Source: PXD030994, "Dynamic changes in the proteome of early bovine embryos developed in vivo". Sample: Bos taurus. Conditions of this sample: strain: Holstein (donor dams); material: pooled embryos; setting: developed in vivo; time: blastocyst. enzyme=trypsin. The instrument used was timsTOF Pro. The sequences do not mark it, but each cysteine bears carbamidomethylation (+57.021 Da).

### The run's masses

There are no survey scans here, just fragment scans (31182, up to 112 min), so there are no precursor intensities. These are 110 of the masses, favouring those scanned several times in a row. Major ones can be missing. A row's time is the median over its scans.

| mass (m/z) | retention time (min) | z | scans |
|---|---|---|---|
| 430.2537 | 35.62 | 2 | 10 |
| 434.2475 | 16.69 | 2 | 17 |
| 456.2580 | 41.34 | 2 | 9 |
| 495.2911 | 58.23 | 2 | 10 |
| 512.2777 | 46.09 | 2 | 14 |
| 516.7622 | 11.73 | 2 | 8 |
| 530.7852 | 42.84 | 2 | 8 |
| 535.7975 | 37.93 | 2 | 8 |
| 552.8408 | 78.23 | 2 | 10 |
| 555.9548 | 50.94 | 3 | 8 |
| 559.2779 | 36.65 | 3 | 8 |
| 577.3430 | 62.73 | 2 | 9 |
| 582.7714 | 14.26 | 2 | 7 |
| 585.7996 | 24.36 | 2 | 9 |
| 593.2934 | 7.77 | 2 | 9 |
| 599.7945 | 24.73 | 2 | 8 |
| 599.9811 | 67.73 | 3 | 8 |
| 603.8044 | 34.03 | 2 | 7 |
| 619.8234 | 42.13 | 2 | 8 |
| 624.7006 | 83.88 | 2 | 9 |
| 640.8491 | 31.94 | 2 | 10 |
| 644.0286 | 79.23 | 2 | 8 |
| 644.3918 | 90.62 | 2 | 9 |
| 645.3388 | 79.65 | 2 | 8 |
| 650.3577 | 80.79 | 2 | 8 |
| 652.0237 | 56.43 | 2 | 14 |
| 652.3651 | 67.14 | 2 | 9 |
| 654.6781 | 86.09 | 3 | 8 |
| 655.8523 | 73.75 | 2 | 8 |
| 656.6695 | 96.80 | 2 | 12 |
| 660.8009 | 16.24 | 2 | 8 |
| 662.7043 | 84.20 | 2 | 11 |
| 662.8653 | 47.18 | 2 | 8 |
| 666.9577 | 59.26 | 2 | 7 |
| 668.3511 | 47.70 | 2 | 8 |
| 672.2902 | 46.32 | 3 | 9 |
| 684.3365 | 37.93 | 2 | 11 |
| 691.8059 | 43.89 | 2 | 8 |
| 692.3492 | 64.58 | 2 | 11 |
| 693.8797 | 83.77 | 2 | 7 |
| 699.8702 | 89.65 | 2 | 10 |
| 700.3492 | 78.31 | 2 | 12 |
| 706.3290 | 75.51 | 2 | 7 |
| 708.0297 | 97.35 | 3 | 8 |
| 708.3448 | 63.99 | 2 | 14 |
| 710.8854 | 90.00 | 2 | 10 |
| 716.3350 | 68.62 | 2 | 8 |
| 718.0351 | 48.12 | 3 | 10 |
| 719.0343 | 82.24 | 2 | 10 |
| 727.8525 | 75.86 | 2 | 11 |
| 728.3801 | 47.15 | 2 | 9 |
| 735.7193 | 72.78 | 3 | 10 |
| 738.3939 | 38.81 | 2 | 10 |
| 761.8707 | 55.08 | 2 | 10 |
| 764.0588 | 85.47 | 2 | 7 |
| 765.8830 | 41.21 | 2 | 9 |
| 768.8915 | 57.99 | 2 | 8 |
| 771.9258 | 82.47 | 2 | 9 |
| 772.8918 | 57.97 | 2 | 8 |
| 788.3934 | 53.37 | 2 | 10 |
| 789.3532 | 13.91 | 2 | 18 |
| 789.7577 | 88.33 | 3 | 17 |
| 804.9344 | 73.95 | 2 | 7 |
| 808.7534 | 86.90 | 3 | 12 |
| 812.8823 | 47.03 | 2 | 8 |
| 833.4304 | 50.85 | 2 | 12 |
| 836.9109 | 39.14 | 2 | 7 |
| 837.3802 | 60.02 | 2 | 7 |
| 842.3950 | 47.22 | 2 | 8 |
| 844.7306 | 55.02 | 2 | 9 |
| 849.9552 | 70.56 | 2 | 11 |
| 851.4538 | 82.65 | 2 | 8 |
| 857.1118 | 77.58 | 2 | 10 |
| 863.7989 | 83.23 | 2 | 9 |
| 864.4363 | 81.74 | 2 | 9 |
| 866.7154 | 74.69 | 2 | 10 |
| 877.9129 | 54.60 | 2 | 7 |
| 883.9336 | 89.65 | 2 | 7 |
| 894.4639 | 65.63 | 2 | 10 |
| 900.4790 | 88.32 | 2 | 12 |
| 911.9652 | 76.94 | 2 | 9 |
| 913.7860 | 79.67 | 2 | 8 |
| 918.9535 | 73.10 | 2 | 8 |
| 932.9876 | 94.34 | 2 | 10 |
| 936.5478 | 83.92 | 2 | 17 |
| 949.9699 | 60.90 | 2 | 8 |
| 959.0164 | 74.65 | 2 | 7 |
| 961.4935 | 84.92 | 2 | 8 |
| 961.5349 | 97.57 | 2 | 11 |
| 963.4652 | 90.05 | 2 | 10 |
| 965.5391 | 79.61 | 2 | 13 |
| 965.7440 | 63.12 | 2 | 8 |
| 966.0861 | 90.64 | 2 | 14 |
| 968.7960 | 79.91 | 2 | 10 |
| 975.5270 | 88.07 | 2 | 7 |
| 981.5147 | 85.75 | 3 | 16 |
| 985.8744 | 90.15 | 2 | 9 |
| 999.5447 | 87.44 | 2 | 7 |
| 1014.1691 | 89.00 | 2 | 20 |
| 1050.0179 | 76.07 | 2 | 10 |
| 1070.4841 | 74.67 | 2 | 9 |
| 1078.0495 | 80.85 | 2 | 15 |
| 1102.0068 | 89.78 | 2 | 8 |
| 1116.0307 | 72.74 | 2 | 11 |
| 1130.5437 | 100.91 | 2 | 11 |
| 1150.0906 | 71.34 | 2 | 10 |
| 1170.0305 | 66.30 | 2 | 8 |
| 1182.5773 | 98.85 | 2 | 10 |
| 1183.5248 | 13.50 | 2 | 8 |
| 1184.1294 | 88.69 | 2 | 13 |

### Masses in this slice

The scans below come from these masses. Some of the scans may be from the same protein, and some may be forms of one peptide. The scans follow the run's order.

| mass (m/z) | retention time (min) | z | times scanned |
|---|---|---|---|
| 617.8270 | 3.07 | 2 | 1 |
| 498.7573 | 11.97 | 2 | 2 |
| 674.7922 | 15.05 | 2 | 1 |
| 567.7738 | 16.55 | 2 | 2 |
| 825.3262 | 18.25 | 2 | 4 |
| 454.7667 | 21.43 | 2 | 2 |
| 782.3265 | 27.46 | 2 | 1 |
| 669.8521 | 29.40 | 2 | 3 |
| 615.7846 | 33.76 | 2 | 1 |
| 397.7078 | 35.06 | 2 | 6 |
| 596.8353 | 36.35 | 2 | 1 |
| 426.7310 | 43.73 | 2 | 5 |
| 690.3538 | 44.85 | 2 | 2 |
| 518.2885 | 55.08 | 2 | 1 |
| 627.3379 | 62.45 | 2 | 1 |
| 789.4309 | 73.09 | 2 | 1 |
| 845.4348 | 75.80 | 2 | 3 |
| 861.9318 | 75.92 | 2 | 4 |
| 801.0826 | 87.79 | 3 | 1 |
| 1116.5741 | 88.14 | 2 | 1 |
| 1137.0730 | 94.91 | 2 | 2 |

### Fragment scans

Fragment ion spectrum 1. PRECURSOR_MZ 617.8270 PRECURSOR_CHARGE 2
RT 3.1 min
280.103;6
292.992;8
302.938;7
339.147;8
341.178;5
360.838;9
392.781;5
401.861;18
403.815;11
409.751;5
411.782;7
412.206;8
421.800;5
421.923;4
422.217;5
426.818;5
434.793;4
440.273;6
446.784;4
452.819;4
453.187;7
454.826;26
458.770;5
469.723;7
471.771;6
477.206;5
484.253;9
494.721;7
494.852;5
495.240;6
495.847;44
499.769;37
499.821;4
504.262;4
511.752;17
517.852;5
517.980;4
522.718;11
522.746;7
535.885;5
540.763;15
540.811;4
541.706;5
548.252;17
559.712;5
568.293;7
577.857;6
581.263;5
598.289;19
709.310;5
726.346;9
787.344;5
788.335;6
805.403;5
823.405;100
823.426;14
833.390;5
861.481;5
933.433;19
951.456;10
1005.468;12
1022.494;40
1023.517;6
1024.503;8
Ion assignments:
| m/z | ion |
|---|---|
| 484.25 | y4 |
| 598.29 | y5 |
| 726.35 | y6 |
| 823.41 | y7 |
| 412.21 | y7^2+ |
| 951.46 | y8 |
| 1022.49 | y9 |
| 511.75 | y9^2+ |
| 568.29 | y10^2+ |
| 581.26 | y5-NH3 |
| 709.31 | y6-NH3 |
| 805.40 | y7-H2O |
| 933.43 | y8-H2O |
| 1005.47 | y9-NH3 |
| 548.25 | int(PQNHA) |
Candidate sequences:
#1 VIAQPQNHAEK: 0.99
Protein: Nectin cell adhesion molecule 2 (NECTIN2, A0A3Q1MRJ9)

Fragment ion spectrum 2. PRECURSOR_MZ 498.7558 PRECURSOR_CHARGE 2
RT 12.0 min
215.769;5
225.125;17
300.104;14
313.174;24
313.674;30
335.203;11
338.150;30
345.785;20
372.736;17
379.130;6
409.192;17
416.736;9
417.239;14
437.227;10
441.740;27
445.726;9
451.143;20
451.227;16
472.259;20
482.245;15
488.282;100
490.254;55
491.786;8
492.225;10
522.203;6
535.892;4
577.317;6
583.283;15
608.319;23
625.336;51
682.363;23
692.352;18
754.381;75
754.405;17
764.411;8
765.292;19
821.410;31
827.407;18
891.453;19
Ion assignments:
| m/z | ion |
|---|---|
| 417.24 | y3 |
| 488.28 | y4 |
| 625.34 | y5 |
| 313.17 | y5^2+ |
| 754.38 | y6 |
| 608.32 | y5-NH3 |
| 225.13 | b2-H2O |
| 451.23 | int(LEHA) |
Candidate sequences:
#1 ELEHALER: 0.95
Protein: Porphobilinogen deaminase (HMBS, Q2KIN5)

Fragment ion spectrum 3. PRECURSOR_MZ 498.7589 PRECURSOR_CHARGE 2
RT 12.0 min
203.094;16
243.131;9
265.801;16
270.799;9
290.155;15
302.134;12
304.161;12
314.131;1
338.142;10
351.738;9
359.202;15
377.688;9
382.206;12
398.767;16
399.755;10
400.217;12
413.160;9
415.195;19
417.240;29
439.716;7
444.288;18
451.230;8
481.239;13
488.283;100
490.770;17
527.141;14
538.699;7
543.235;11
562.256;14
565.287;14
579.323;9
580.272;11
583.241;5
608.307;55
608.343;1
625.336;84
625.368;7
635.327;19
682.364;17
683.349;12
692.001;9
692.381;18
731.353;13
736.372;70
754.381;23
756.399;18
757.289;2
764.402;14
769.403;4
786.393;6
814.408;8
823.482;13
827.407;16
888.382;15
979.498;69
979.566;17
Same precursor as scan 2 and at about the same time. Recurring here: that scan's y3, y4, y5 and y6.
Ion assignments:
| m/z | ion |
|---|---|
| 304.16 | y2 |
| 417.24 | y3 |
| 488.28 | y4 |
| 625.34 | y5 |
| 754.38 | y6 |
| 243.13 | b2 |
| 580.27 | b5 |
| 400.22 | y3-NH3 |
| 608.31 | y5-NH3 |
| 736.37 | y6-H2O |
| 562.26 | b5-H2O |
| 338.14 | int(EHA) |
| 451.23 | int(LEHA) |
Candidate sequences:
#1 ELEHALER: 0.99
Protein: Porphobilinogen deaminase (HMBS, Q2KIN5)

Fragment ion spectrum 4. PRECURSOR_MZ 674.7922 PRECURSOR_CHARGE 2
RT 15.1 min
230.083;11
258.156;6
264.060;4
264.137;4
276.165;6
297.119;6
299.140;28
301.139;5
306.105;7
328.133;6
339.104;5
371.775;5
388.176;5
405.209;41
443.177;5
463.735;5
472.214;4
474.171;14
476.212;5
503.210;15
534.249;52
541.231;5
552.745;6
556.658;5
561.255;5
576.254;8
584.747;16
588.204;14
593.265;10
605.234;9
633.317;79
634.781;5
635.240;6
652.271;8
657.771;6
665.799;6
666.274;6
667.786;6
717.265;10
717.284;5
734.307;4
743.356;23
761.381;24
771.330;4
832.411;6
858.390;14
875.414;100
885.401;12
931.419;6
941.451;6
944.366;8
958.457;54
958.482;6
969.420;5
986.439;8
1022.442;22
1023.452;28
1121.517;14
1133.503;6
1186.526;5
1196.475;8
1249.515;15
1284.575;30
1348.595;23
Ion assignments:
| m/z | ion |
|---|---|
| 276.17 | y2 |
| 405.21 | y3 |
| 534.25 | y4 |
| 633.32 | y5 |
| 761.38 | y6 |
| 875.41 | y7 |
| 1022.44 | y8 |
| 593.27 | y9^2+ |
| 474.17 | b3 |
| 588.20 | b4 |
| 944.37 | b7 |
| 258.16 | y2-H2O |
| 388.18 | y3-NH3 |
| 743.36 | y6-H2O |
| 858.39 | y7-NH3 |
| 958.46 | y8-CH4SO |
| 503.21 | y8-NH3^2+ |
| 1121.52 | y9-CH4SO |
| 584.75 | y9-NH3^2+ |
| 652.27 | b5-CH4SO |
| 299.14 | a2 |
| 665.80 | p-H2O^2+ |
| 666.27 | p-NH3^2+ |
| 1023.45 | y8 isotope |
Candidate sequences:
#1 YYM[+15.9949]NQVEETR: 0.99
Protein: Thimet oligopeptidase (THOP1, Q1JPJ8)

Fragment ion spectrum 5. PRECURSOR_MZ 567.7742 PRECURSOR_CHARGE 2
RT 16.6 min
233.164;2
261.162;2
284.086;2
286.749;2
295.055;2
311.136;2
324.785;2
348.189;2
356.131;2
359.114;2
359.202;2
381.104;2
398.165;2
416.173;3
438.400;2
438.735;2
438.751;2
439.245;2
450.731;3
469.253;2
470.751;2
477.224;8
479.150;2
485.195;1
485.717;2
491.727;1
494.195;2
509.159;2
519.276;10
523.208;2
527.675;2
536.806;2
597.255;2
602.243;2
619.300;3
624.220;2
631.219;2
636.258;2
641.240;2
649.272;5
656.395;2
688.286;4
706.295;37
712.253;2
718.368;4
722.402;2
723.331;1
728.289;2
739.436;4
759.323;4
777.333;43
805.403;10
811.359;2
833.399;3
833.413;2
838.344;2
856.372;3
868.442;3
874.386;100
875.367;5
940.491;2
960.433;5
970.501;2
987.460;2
Ion assignments:
| m/z | ion |
|---|---|
| 348.19 | y3 |
| 477.22 | y4 |
| 649.27 | y6 |
| 706.30 | y7 |
| 777.33 | y8 |
| 874.39 | y9 |
| 987.46 | y10 |
| 261.16 | b2 |
| 688.29 | y7-H2O |
| 759.32 | y8-H2O |
| 856.37 | y9-H2O |
| 485.72 | y10-NH3^2+ |
| 233.16 | a2 |
| 398.17 | int(PAGGD) |
Candidate sequences:
#1 FLPAGGDENSK: 0.99
Protein: Nucleolar protein 1 (NOP2, F1N3G2)
Another precursor seems to contribute: EAGASVDEVTR (2+), giving b5 416.17, y5 619.30, y6 718.37, y7 805.40

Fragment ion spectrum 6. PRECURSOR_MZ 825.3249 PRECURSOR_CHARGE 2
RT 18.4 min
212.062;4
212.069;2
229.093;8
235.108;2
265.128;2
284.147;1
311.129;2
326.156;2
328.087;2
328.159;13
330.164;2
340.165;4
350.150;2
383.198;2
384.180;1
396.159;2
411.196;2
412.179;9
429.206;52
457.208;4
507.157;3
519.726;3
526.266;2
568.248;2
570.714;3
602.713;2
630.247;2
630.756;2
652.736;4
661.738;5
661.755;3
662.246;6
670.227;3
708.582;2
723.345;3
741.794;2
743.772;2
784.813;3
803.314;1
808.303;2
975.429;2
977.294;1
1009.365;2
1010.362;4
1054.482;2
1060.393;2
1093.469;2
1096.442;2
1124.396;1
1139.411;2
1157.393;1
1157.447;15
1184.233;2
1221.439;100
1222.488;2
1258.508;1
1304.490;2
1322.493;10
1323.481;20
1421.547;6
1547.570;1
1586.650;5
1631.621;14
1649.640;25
Ion assignments:
| m/z | ion |
|---|---|
| 457.21 | y3 |
| 1009.37 | y7 |
| 1124.40 | y8 |
| 1221.44 | y9 |
| 1322.49 | y10 |
| 661.76 | y10^2+ |
| 1421.55 | y11 |
| 229.09 | b2 |
| 328.16 | b3 |
| 429.21 | b4 |
| 526.27 | b5 |
| 568.25 | y4-H2O |
| 1060.39 | y8-CH4SO |
| 1157.45 | y9-CH4SO |
| 602.71 | y9-NH3^2+ |
| 1304.49 | y10-H2O |
| 652.74 | y10-H2O^2+ |
| 212.07 | b2-NH3 |
| 311.13 | b3-NH3 |
| 411.20 | b4-H2O |
| 412.18 | b4-NH3 |
| 1649.64 | p |
| 507.16 | int(PDM[+31.9898]M) |
Candidate sequences:
#1 NNVTPDM[+31.9898]MEEM[+15.9949]YK: 0.50
#2 NNVTPDMM[+31.9898]EEM[+15.9949]YK: 0.40
The site of the modification is ambiguous.
Protein: Large ribosomal subunit protein uL18 (RPL5, Q58DW5)

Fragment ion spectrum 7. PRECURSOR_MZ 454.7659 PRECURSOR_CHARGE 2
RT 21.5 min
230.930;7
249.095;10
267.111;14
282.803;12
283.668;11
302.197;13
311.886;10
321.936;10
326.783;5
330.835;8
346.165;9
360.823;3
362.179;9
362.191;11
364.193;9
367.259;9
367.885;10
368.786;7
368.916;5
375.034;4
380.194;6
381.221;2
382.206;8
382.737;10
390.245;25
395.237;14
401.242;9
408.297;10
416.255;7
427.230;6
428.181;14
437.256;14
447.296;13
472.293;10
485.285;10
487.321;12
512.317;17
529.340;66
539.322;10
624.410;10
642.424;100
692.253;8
Ion assignments:
| m/z | ion |
|---|---|
| 416.26 | y3 |
| 529.34 | y4 |
| 642.42 | y5 |
| 390.25 | y6^2+ |
| 267.11 | b2 |
| 380.19 | b3 |
| 512.32 | y4-NH3 |
| 249.10 | b2-H2O |
| 362.18 | b3-H2O |
Candidate sequences:
#1 EHLIQLR: 0.99
Protein: TBC1 domain family member 10A (TBC1D10A, F1MB46)

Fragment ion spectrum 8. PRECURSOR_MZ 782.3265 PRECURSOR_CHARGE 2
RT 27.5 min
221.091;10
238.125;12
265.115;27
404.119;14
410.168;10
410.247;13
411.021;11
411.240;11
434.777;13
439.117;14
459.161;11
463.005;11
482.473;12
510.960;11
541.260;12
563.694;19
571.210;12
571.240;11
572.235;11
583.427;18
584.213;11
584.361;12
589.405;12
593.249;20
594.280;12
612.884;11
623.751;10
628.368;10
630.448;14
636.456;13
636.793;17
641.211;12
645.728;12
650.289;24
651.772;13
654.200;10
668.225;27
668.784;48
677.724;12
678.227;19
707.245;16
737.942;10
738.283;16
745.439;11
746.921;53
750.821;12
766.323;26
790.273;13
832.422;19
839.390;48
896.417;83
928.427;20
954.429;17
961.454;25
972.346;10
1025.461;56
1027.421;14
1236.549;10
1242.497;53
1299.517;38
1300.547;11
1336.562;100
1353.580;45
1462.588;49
Ion assignments:
| m/z | ion |
|---|---|
| 839.39 | y7 |
| 896.42 | y8 |
| 1025.46 | y9 |
| 593.25 | y10^2+ |
| 1242.50 | y11 |
| 1299.52 | y12 |
| 1462.59 | y13 |
| 265.12 | b2 |
| 668.23 | b6 |
| 961.45 | y9-CH4SO |
| 707.25 | b7-H2O |
| 404.12 | int(GGCE) |
Candidate sequences:
#1 TYGGCEGPDAM[+15.9949]YVK: 0.99
Protein: Elongin-C (ELOC, Q2KII4)

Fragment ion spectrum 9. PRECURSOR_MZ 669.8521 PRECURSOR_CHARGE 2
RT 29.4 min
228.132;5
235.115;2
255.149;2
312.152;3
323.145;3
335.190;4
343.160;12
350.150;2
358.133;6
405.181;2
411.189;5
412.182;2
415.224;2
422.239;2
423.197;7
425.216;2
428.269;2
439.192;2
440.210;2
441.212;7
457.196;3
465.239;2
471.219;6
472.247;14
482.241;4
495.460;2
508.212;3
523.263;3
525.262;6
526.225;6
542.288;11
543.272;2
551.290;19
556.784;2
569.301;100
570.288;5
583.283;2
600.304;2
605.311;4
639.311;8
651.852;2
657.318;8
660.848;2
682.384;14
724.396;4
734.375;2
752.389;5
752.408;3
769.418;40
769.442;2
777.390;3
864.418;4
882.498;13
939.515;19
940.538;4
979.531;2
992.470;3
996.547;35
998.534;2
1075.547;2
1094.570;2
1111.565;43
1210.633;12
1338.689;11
Ion assignments:
| m/z | ion |
|---|---|
| 335.19 | y3 |
| 472.25 | y4 |
| 569.30 | y5 |
| 682.38 | y6 |
| 769.42 | y7 |
| 882.50 | y8 |
| 939.52 | y9 |
| 996.55 | y10 |
| 1111.57 | y11 |
| 1210.63 | y12 |
| 228.13 | b3 |
| 343.16 | b4 |
| 457.20 | b6 |
| 570.29 | b7 |
| 657.32 | b8 |
| 551.29 | y5-H2O |
| 979.53 | y10-NH3 |
| 439.19 | b6-H2O |
| 639.31 | b8-H2O |
| 752.39 | b9-H2O |
| 542.29 | a7 |
| 660.85 | p-H2O^2+ |
| 1338.69 | p |
| 235.12 | int(PH) |
| 423.20 | int(PHST) |
Candidate sequences:
#1 GAVDGGLSIPHSTK: 0.99
Protein: Large ribosomal subunit protein uL18 (RPL5, Q58DW5)

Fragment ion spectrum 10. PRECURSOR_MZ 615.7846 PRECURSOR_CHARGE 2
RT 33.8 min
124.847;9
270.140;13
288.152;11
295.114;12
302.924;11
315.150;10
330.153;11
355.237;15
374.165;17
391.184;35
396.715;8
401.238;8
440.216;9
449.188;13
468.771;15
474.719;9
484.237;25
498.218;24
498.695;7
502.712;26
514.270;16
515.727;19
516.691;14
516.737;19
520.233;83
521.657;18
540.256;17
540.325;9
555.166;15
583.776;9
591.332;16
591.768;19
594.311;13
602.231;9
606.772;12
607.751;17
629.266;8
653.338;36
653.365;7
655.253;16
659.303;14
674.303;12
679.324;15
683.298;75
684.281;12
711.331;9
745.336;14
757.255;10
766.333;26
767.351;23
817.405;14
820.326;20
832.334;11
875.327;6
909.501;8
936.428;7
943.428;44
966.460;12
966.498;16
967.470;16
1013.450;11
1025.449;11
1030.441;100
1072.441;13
Ion assignments:
| m/z | ion |
|---|---|
| 520.23 | y4 |
| 683.30 | y5 |
| 943.43 | y7 |
| 1030.44 | y8 |
| 515.73 | y8^2+ |
| 288.15 | b3 |
| 401.24 | b4 |
| 711.33 | b6 |
| 374.17 | y3-NH3 |
| 766.33 | y6-CH4SO |
| 270.14 | b3-H2O |
| 606.77 | p-H2O^2+ |
Candidate sequences:
#1 SLSLM[+15.9949]YESER: 0.99
Protein: Synaptosomal-associated protein 29 (SNAP29, Q0II86)

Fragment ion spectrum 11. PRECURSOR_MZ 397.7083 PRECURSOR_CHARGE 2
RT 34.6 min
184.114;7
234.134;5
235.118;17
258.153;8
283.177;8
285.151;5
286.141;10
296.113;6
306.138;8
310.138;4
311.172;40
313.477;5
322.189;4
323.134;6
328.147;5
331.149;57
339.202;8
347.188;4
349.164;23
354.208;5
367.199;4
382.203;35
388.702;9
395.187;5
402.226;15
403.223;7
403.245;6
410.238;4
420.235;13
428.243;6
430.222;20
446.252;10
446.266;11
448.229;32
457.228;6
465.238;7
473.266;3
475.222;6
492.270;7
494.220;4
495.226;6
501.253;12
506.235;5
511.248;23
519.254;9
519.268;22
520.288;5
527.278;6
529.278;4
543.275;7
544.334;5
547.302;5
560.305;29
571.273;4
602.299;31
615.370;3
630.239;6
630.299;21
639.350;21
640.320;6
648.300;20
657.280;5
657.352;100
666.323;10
Ion assignments:
| m/z | ion |
|---|---|
| 347.19 | y3 |
| 519.27 | y5 |
| 666.32 | y6 |
| 448.23 | b4 |
| 519.25 | b5 |
| 648.30 | b6 |
| 430.22 | y4-H2O |
| 283.18 | b3-CH4SO |
| 501.25 | b5-H2O |
| 630.30 | b6-H2O |
| 388.70 | p-H2O^2+ |
Candidate sequences:
#1 KM[+15.9949]ATAEK: 0.35
Protein: 5'-AMP-activated protein kinase catalytic subunit alpha-1 (PRKAA1, A0AAA9T3X0), if the peptide is right

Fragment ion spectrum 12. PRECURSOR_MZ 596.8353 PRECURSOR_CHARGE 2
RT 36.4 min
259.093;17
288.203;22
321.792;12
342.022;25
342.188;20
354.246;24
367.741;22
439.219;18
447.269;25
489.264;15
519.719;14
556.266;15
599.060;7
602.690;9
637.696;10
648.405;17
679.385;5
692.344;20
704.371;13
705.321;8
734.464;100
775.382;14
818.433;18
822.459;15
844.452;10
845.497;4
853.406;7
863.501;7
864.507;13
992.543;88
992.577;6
Ion assignments:
| m/z | ion |
|---|---|
| 288.20 | y2 |
| 734.46 | y6 |
| 367.74 | y6^2+ |
| 863.50 | y7 |
| 992.54 | y8 |
| 556.27 | b5 |
| 845.50 | y7-H2O |
| 259.09 | int(EE) |
| 447.27 | int(PLVH) |
Candidate sequences:
#1 TVEEPLVHLR: 0.99
Protein: COMM domain-containing protein 4 (COMMD4, Q5E9V6)

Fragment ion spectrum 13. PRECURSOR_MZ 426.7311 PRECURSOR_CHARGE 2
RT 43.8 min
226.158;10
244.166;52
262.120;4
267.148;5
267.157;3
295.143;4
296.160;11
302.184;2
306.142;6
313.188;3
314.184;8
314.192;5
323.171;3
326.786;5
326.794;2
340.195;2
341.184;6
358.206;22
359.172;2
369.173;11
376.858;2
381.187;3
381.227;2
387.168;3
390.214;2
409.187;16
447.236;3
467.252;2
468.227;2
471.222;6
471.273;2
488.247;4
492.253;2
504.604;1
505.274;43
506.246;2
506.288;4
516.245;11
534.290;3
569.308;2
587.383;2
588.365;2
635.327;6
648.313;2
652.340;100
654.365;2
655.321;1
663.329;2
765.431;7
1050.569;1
Ion assignments:
| m/z | ion |
|---|---|
| 244.17 | y2 |
| 381.23 | y3 |
| 652.34 | y6 |
| 765.43 | y7 |
| 635.33 | y6-NH3 |
Candidate sequences:
#1 SLSPSHPK: 0.85
Protein: Microtubule associated protein 7 (MAP7, A0AAF6DLK6)

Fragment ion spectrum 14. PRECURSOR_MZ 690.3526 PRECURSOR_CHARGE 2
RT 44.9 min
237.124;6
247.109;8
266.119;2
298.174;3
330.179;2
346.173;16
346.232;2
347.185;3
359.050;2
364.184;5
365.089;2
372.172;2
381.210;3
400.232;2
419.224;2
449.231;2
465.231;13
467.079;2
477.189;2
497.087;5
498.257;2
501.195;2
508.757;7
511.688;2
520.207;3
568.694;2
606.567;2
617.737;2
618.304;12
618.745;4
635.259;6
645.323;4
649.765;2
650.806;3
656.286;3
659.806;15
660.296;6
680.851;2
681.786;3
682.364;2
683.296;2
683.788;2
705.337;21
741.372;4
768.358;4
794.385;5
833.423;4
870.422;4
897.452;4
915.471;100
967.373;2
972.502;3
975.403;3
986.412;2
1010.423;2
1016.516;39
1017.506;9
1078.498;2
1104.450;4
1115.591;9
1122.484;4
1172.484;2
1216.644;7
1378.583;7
Ion assignments:
| m/z | ion |
|---|---|
| 618.30 | y6 |
| 705.34 | y7 |
| 915.47 | y9 |
| 1016.52 | y10 |
| 508.76 | y10^2+ |
| 1115.59 | y11 |
| 364.18 | b3 |
| 465.23 | b4 |
| 897.45 | y9-H2O |
| 449.23 | y9-H2O^2+ |
| 247.11 | b2-H2O |
| 346.17 | b3-H2O |
| 237.12 | a2 |
| 298.17 | int(VTP) |
Candidate sequences:
#1 YTVTPLSEADGVK: 0.99
Protein: Nectin cell adhesion molecule 2 (NECTIN2, A0A3Q1MRJ9)

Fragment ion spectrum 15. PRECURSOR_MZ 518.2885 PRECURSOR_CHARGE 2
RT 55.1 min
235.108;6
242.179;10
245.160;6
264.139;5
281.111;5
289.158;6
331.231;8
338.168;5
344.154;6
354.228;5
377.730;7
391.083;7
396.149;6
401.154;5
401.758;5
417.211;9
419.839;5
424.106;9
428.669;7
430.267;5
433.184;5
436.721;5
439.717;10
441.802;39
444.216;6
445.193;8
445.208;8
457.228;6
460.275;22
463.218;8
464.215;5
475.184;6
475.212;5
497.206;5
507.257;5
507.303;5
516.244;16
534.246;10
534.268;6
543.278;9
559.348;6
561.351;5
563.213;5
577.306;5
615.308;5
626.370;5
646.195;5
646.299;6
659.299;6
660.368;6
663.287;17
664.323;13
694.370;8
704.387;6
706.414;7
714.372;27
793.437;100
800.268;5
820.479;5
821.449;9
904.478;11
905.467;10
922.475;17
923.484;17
Ion assignments:
| m/z | ion |
|---|---|
| 331.23 | y3 |
| 460.28 | y4 |
| 559.35 | y5 |
| 706.41 | y6 |
| 793.44 | y7 |
| 922.48 | y8 |
| 904.48 | y8-H2O |
| 905.47 | y8-NH3 |
| 463.22 | int(ESFV) |
| 923.48 | y8 isotope |
Candidate sequences:
#1 IESFVEALK: 0.99
Protein: Translation initiation factor eIF2B subunit beta (EIF2B2, Q5E9B4)

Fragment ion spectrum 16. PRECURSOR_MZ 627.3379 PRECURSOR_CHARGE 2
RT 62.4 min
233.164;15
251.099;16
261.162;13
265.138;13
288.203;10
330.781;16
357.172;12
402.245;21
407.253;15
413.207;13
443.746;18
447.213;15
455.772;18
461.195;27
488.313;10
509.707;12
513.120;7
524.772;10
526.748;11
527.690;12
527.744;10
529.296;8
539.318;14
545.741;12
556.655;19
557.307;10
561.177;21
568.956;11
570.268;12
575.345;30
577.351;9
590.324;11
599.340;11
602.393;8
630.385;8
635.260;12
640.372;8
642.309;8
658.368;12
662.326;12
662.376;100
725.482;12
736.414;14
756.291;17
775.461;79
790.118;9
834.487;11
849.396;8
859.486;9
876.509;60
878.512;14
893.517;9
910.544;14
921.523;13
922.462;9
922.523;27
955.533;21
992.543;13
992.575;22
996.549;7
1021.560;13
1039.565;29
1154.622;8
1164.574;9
Ion assignments:
| m/z | ion |
|---|---|
| 288.20 | y2 |
| 488.31 | y4 |
| 575.35 | y5 |
| 662.38 | y6 |
| 775.46 | y7 |
| 876.51 | y8 |
| 1039.57 | y9 |
| 859.49 | y8-NH3 |
| 1021.56 | y9-H2O |
| 461.20 | b4-H2O |
Candidate sequences:
#1 VDYTLSSSLLR: 0.99
Protein: COMM domain-containing protein 4 (COMMD4, Q5E9V6)

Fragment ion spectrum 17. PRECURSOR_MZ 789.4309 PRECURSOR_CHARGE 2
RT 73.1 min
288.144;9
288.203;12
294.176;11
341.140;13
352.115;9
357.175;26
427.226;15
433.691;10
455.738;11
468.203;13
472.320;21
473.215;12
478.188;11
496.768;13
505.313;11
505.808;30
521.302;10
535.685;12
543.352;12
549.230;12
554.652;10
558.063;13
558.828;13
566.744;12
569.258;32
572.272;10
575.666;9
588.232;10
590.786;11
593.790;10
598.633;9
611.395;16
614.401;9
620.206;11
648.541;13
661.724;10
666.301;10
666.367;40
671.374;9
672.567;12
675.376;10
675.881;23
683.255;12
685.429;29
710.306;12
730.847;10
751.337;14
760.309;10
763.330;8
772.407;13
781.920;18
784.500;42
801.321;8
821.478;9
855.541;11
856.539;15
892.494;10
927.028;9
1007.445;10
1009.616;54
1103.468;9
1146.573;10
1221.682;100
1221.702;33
Ion assignments:
| m/z | ion |
|---|---|
| 288.20 | y2 |
| 472.32 | y4 |
| 543.35 | y5 |
| 614.40 | y6 |
| 685.43 | y7 |
| 784.50 | y8 |
| 855.54 | y9 |
| 1009.62 | y11 |
| 505.31 | y11^2+ |
| 1221.70 | y13 |
| 675.38 | y14^2+ |
| 357.18 | b3 |
| 569.26 | b5 |
| 666.30 | b6 |
| 666.37 | y14-H2O^2+ |
Candidate sequences:
#1 LDQPDPGAVAAAAILR: 0.99
Protein: Triokinase/FMN cyclase (TKFC, Q58DK4)

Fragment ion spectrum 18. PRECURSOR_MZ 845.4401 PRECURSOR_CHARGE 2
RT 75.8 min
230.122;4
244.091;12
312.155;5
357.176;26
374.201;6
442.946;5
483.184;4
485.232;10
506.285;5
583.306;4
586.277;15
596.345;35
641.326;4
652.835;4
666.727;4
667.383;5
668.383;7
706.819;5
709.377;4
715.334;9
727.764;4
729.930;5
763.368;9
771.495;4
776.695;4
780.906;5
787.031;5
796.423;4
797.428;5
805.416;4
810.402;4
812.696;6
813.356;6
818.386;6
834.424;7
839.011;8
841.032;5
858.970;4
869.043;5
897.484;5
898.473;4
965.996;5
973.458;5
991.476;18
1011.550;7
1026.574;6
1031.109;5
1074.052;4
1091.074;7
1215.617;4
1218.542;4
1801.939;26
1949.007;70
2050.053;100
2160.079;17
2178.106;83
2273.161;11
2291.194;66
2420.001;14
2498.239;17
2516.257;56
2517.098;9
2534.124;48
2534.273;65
Ion assignments:
| m/z | ion |
|---|---|
| 596.35 | y5 |
| 357.18 | b3 |
Candidate sequences:
#1 LENITTGTYTIHAQK: 0.25
Protein: Uncharacterized protein (LOC515570, F1MF76), if the peptide is right

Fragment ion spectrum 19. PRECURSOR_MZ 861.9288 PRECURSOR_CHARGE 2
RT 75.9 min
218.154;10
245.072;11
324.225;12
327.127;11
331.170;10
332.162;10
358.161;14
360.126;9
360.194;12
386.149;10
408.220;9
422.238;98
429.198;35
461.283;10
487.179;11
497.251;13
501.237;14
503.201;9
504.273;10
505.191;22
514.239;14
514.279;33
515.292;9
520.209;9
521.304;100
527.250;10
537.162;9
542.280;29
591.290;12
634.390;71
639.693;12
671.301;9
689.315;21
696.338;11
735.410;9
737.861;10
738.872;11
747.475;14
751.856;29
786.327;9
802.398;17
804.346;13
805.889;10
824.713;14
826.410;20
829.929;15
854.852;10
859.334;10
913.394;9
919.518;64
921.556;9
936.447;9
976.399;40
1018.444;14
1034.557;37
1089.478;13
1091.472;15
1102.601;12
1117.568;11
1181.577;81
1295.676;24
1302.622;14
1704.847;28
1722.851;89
Ion assignments:
| m/z | ion |
|---|---|
| 422.24 | y3 |
| 521.30 | y4 |
| 634.39 | y5 |
| 747.48 | y6 |
| 919.52 | y8 |
| 1034.56 | y9 |
| 1181.58 | y10 |
| 591.29 | y10^2+ |
| 826.41 | y14^2+ |
| 429.20 | b4 |
| 542.28 | b5 |
| 689.32 | b6 |
| 804.35 | b7 |
| 976.40 | b9 |
| 1089.48 | b10 |
| 504.27 | y4-NH3 |
| 671.30 | b6-H2O |
| 786.33 | b7-H2O |
| 829.93 | p-CH4SO^2+ |
| 1722.85 | p |
| 358.16 | int(LDE) |
Candidate sequences:
#1 ALDELM[+15.9949]DGDIIVFQK: 0.99
Protein: Ubiquitin carboxyl-terminal hydrolase 7 (USP7, A0AAA9RSD8)

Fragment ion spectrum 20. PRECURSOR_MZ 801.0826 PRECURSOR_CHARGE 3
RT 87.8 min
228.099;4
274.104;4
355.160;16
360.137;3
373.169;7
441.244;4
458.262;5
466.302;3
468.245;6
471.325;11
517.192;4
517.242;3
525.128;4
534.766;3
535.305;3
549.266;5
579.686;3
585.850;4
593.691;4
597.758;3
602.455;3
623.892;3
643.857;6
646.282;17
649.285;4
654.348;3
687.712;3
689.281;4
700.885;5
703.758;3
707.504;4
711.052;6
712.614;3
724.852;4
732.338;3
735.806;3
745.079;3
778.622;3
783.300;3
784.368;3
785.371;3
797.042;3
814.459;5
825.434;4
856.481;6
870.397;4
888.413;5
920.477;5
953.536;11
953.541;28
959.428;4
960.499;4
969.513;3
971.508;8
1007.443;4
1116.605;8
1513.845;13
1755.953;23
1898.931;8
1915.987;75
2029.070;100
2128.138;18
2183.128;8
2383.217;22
Ion assignments:
| m/z | ion |
|---|---|
| 471.33 | y4 |
| 856.48 | y8 |
| 953.54 | y9 |
| 1116.61 | y10 |
| 643.86 | y12^2+ |
| 700.89 | y13^2+ |
| 1513.85 | y14 |
| 1755.95 | y16 |
| 1915.99 | y17 |
| 2029.07 | y18 |
| 2128.14 | y19 |
| 274.10 | b3 |
| 373.17 | b4 |
| 646.28 | b6 |
| 888.41 | b8 |
| 1898.93 | y17-NH3 |
| 355.16 | b4-H2O |
| 468.25 | b5-H2O |
| 870.40 | b8-H2O |
Candidate sequences:
#1 DGTVLCELINGLYPEGQAPVKK: 0.99
Protein: Transgelin-2 (TAGLN2, Q5E9F5)

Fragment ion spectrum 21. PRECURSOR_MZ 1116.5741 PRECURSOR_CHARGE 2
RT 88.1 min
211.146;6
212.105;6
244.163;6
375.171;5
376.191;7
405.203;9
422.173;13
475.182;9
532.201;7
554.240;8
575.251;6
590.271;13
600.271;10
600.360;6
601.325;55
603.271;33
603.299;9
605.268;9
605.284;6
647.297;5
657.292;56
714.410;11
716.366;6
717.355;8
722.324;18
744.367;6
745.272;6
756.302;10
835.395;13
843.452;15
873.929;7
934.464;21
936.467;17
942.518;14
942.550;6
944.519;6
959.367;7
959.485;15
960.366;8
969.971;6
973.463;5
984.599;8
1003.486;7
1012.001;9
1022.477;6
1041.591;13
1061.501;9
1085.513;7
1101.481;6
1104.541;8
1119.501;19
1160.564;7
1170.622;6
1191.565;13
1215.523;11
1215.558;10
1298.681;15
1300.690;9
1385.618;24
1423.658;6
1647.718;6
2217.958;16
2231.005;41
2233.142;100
Ion assignments:
| m/z | ion |
|---|---|
| 405.20 | y3 |
| 601.33 | y5 |
| 714.41 | y6 |
| 843.45 | y7 |
| 942.52 | y8 |
| 1041.59 | y9 |
| 1170.62 | y10 |
| 1298.68 | y11 |
| 375.17 | b3 |
| 575.25 | b5 |
| 722.32 | b6 |
| 835.40 | b7 |
| 934.46 | b8 |
| 1191.57 | b10 |
Candidate sequences:
#1 VM[+15.9949]QEAFLVQEVVELPVTER: 0.99
Protein: TBC1 domain family member 10A (TBC1D10A, F1MB46)

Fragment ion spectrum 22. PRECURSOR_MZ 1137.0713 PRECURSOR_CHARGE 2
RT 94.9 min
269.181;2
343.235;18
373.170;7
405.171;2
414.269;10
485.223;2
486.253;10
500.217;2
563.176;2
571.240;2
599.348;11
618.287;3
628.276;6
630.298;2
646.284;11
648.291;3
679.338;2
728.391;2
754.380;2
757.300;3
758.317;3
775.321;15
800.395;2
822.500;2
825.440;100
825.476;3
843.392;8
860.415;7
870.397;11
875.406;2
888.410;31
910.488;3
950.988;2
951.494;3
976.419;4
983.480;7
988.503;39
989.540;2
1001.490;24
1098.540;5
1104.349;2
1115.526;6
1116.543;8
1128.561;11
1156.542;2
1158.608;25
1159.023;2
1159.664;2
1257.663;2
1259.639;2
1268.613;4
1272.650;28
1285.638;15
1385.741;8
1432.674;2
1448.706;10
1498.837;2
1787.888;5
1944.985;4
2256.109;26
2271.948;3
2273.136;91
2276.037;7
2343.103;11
Relative to scan 20, this peptide measures about 128.10 Da lighter. The peaks in common include that scan's b4, b6 and b8. Shifted by that mass: scan 20's y4 to 343.24 (y3 here), y8 to 728.39 (y7 here), y9 to 825.44 (y8 here), y10 to 988.50 (y9 here), y14 to 1385.74 (y13 here).
Ion assignments:
| m/z | ion |
|---|---|
| 343.24 | y3 |
| 414.27 | y4 |
| 599.35 | y6 |
| 728.39 | y7 |
| 825.44 | y8 |
| 988.50 | y9 |
| 1158.61 | y11 |
| 1272.65 | y12 |
| 1385.74 | y13 |
| 1787.89 | y16 |
| 950.99 | y17^2+ |
| 373.17 | b4 |
| 486.25 | b5 |
| 646.28 | b6 |
| 775.32 | b7 |
| 888.41 | b8 |
| 1001.49 | b9 |
| 1115.53 | b10 |
| 1285.64 | b12 |
| 1448.71 | b13 |
| 628.28 | b6-H2O |
| 870.40 | b8-H2O |
| 983.48 | b9-H2O |
| 1268.61 | b12-NH3 |
| 618.29 | a6 |
| 860.42 | a8 |
| 1128.56 | p-NH3^2+ |
| 2273.14 | p |
| 951.49 | y17^2+ isotope |
Candidate sequences:
#1 DGTVLCELINGLYPEGQAPVK: 0.99
Protein: Transgelin-2 (TAGLN2, Q5E9F5)

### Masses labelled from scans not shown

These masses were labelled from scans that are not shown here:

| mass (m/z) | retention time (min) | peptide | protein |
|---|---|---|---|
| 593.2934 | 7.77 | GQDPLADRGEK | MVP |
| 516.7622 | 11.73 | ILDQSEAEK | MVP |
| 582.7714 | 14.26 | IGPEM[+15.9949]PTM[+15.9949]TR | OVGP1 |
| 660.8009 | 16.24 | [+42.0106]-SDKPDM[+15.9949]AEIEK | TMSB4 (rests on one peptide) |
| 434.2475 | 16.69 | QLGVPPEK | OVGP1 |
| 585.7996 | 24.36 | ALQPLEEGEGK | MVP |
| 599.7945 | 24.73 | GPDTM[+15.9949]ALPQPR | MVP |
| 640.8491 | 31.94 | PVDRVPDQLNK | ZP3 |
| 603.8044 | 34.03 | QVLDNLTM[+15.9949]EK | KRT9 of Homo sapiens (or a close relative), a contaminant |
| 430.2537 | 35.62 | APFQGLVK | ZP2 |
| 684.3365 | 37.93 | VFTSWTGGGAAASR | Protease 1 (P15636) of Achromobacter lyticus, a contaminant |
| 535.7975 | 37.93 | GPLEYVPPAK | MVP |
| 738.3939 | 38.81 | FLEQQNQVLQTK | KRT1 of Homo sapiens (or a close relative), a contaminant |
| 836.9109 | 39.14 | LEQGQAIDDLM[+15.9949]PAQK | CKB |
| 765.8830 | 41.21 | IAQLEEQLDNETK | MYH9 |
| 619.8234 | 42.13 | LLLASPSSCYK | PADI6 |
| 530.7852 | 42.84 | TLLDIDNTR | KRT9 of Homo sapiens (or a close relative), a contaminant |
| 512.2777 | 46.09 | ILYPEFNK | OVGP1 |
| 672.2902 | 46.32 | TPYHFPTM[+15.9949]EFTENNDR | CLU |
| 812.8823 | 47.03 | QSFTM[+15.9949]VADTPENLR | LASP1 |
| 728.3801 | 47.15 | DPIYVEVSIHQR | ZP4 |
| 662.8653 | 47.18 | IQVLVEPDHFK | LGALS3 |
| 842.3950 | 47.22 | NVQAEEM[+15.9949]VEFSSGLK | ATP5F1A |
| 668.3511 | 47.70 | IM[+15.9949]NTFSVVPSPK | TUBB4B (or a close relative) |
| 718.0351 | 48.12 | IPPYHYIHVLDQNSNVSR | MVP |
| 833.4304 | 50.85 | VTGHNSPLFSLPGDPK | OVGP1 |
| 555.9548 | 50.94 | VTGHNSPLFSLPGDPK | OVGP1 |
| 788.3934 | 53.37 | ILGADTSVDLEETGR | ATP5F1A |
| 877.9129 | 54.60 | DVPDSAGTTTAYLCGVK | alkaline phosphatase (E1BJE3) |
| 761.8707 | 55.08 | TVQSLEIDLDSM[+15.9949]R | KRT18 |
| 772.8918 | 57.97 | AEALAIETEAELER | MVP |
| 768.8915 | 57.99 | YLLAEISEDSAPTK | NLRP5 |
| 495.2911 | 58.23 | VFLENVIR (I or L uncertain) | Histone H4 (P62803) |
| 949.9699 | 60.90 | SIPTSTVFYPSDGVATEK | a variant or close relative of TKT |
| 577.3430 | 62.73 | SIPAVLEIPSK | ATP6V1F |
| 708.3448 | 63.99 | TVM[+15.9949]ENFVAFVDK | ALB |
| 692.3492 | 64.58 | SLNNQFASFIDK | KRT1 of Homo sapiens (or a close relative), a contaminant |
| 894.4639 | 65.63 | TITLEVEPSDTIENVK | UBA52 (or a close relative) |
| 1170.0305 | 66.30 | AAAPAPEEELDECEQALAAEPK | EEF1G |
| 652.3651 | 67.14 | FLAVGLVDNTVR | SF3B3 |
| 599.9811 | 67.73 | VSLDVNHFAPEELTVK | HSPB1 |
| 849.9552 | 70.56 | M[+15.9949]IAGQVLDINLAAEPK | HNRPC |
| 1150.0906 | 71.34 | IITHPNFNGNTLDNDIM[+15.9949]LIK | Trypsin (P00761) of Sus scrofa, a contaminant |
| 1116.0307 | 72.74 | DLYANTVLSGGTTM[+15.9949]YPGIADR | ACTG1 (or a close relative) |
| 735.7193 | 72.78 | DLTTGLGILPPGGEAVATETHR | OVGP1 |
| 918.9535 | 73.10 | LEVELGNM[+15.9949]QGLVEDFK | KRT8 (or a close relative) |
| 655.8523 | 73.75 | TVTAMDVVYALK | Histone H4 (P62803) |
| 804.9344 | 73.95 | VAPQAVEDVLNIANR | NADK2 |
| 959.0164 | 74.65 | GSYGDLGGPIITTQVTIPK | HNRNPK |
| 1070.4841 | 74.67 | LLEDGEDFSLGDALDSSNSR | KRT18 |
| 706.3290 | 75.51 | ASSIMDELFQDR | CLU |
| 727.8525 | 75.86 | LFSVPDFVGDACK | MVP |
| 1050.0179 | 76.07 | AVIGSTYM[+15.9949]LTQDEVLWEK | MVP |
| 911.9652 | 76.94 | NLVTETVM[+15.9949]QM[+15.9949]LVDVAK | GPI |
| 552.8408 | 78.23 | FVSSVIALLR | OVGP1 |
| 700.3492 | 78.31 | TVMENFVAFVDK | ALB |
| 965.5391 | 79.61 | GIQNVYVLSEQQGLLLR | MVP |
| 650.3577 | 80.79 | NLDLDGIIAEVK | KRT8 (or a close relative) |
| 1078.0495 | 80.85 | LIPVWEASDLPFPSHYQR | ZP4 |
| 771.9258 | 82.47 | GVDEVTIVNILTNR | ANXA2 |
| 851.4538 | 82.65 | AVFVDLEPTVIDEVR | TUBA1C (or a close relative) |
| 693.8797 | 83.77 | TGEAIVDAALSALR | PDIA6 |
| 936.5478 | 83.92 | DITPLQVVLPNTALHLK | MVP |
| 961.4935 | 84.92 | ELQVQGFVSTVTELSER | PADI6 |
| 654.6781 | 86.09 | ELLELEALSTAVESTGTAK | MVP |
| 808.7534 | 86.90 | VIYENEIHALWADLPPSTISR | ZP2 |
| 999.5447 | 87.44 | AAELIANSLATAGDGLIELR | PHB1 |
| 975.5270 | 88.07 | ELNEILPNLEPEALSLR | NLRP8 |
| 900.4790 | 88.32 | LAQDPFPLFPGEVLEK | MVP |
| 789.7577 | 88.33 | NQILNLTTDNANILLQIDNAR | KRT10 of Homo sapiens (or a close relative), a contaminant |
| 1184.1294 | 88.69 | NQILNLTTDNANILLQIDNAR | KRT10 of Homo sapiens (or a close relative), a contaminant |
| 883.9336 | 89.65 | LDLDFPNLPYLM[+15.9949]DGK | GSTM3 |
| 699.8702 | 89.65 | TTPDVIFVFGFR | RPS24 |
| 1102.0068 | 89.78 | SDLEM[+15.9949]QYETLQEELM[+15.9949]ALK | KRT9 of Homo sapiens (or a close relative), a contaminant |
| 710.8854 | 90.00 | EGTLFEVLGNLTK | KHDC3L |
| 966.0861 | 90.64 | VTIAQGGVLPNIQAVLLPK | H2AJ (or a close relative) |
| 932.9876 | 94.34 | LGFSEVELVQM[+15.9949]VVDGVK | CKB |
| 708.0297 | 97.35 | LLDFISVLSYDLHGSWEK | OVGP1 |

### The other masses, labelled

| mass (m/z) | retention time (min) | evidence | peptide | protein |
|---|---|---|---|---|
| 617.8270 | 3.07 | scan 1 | VIAQPQNHAEK | NECTIN2 |
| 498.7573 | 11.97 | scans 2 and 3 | ELEHALER | HMBS |
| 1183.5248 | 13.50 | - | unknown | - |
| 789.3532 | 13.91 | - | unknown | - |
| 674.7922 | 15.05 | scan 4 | YYM[+15.9949]NQVEETR | THOP1 |
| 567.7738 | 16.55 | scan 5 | FLPAGGDENSK | NOP2 |
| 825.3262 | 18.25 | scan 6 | NNVTPDM[+31.9898]MEEM[+15.9949]YK (site uncertain) | RPL5 |
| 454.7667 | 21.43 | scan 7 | EHLIQLR | TBC1D10A |
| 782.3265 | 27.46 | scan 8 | TYGGCEGPDAM[+15.9949]YVK | ELOC |
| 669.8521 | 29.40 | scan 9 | GAVDGGLSIPHSTK | RPL5 |
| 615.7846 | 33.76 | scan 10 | SLSLM[+15.9949]YESER | SNAP29 |
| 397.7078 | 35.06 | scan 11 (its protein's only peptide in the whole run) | KM[+15.9949]ATAEK (only a guess) | PRKAA1, if the peptide is right (rests on one peptide) |
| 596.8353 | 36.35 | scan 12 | TVEEPLVHLR | COMMD4 |
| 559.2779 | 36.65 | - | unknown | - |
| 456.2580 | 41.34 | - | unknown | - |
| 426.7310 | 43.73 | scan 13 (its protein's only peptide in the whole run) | SLSPSHPK | MAP7 (rests on one peptide) |
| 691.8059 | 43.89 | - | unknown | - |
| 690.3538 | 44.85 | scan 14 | YTVTPLSEADGVK | NECTIN2 |
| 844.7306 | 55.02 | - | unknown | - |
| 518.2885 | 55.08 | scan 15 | IESFVEALK | EIF2B2 |
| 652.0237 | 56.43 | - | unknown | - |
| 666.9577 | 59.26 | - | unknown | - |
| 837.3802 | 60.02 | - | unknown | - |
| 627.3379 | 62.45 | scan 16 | VDYTLSSSLLR | COMMD4 |
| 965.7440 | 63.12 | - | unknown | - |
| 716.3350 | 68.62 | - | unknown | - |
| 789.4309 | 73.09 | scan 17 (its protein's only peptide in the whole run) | LDQPDPGAVAAAAILR | TKFC (rests on one peptide) |
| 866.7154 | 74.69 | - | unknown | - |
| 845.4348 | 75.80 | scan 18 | LENITTGTYTIHAQK (only a guess) | Uncharacterized protein (F1MF76), if the peptide is right |
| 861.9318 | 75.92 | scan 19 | ALDELM[+15.9949]DGDIIVFQK | USP7 |
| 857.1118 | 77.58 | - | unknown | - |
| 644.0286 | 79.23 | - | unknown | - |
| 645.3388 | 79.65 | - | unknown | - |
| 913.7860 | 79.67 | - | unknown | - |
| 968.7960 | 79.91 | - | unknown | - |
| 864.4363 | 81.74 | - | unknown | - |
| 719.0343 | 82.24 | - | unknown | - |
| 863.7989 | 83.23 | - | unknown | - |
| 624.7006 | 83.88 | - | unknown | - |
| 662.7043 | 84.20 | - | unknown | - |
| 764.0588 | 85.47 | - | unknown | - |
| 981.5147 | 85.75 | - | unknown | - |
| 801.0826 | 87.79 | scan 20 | DGTVLCELINGLYPEGQAPVKK | TAGLN2 |
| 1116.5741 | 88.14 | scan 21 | VM[+15.9949]QEAFLVQEVVELPVTER | TBC1D10A |
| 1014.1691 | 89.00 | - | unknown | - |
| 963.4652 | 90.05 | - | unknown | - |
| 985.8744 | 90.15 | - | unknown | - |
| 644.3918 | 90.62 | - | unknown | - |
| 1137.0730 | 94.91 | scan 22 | DGTVLCELINGLYPEGQAPVK | TAGLN2 |
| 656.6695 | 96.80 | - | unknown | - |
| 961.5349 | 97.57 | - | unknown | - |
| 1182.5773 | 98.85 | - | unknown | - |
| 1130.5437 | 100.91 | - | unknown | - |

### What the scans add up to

- Scans 1 and 14: 2 peptides of Nectin cell adhesion molecule 2 (NECTIN2, A0A3Q1MRJ9). These scans cover residues 161-171 and 226-238 of its 539 residues.
- Scans 6 and 9: 2 peptides of Large ribosomal subunit protein uL18 (RPL5, Q58DW5). These scans cover residues 165-178 and 229-241 of its 297 residues.
- Scans 7 and 21: 2 peptides of TBC1 domain family member 10A (TBC1D10A, F1MB46). These scans cover residues 375-393 and 398-404 of its 540 residues.
- Scans 12 and 16: 2 peptides of COMM domain-containing protein 4 (COMMD4, Q5E9V6). These scans cover residues 138-158 of its 199 residues.
- Scans 20 and 22: 2 peptides of Transgelin-2 (TAGLN2, Q5E9F5). These scans cover residues 58-79 of its 199 residues.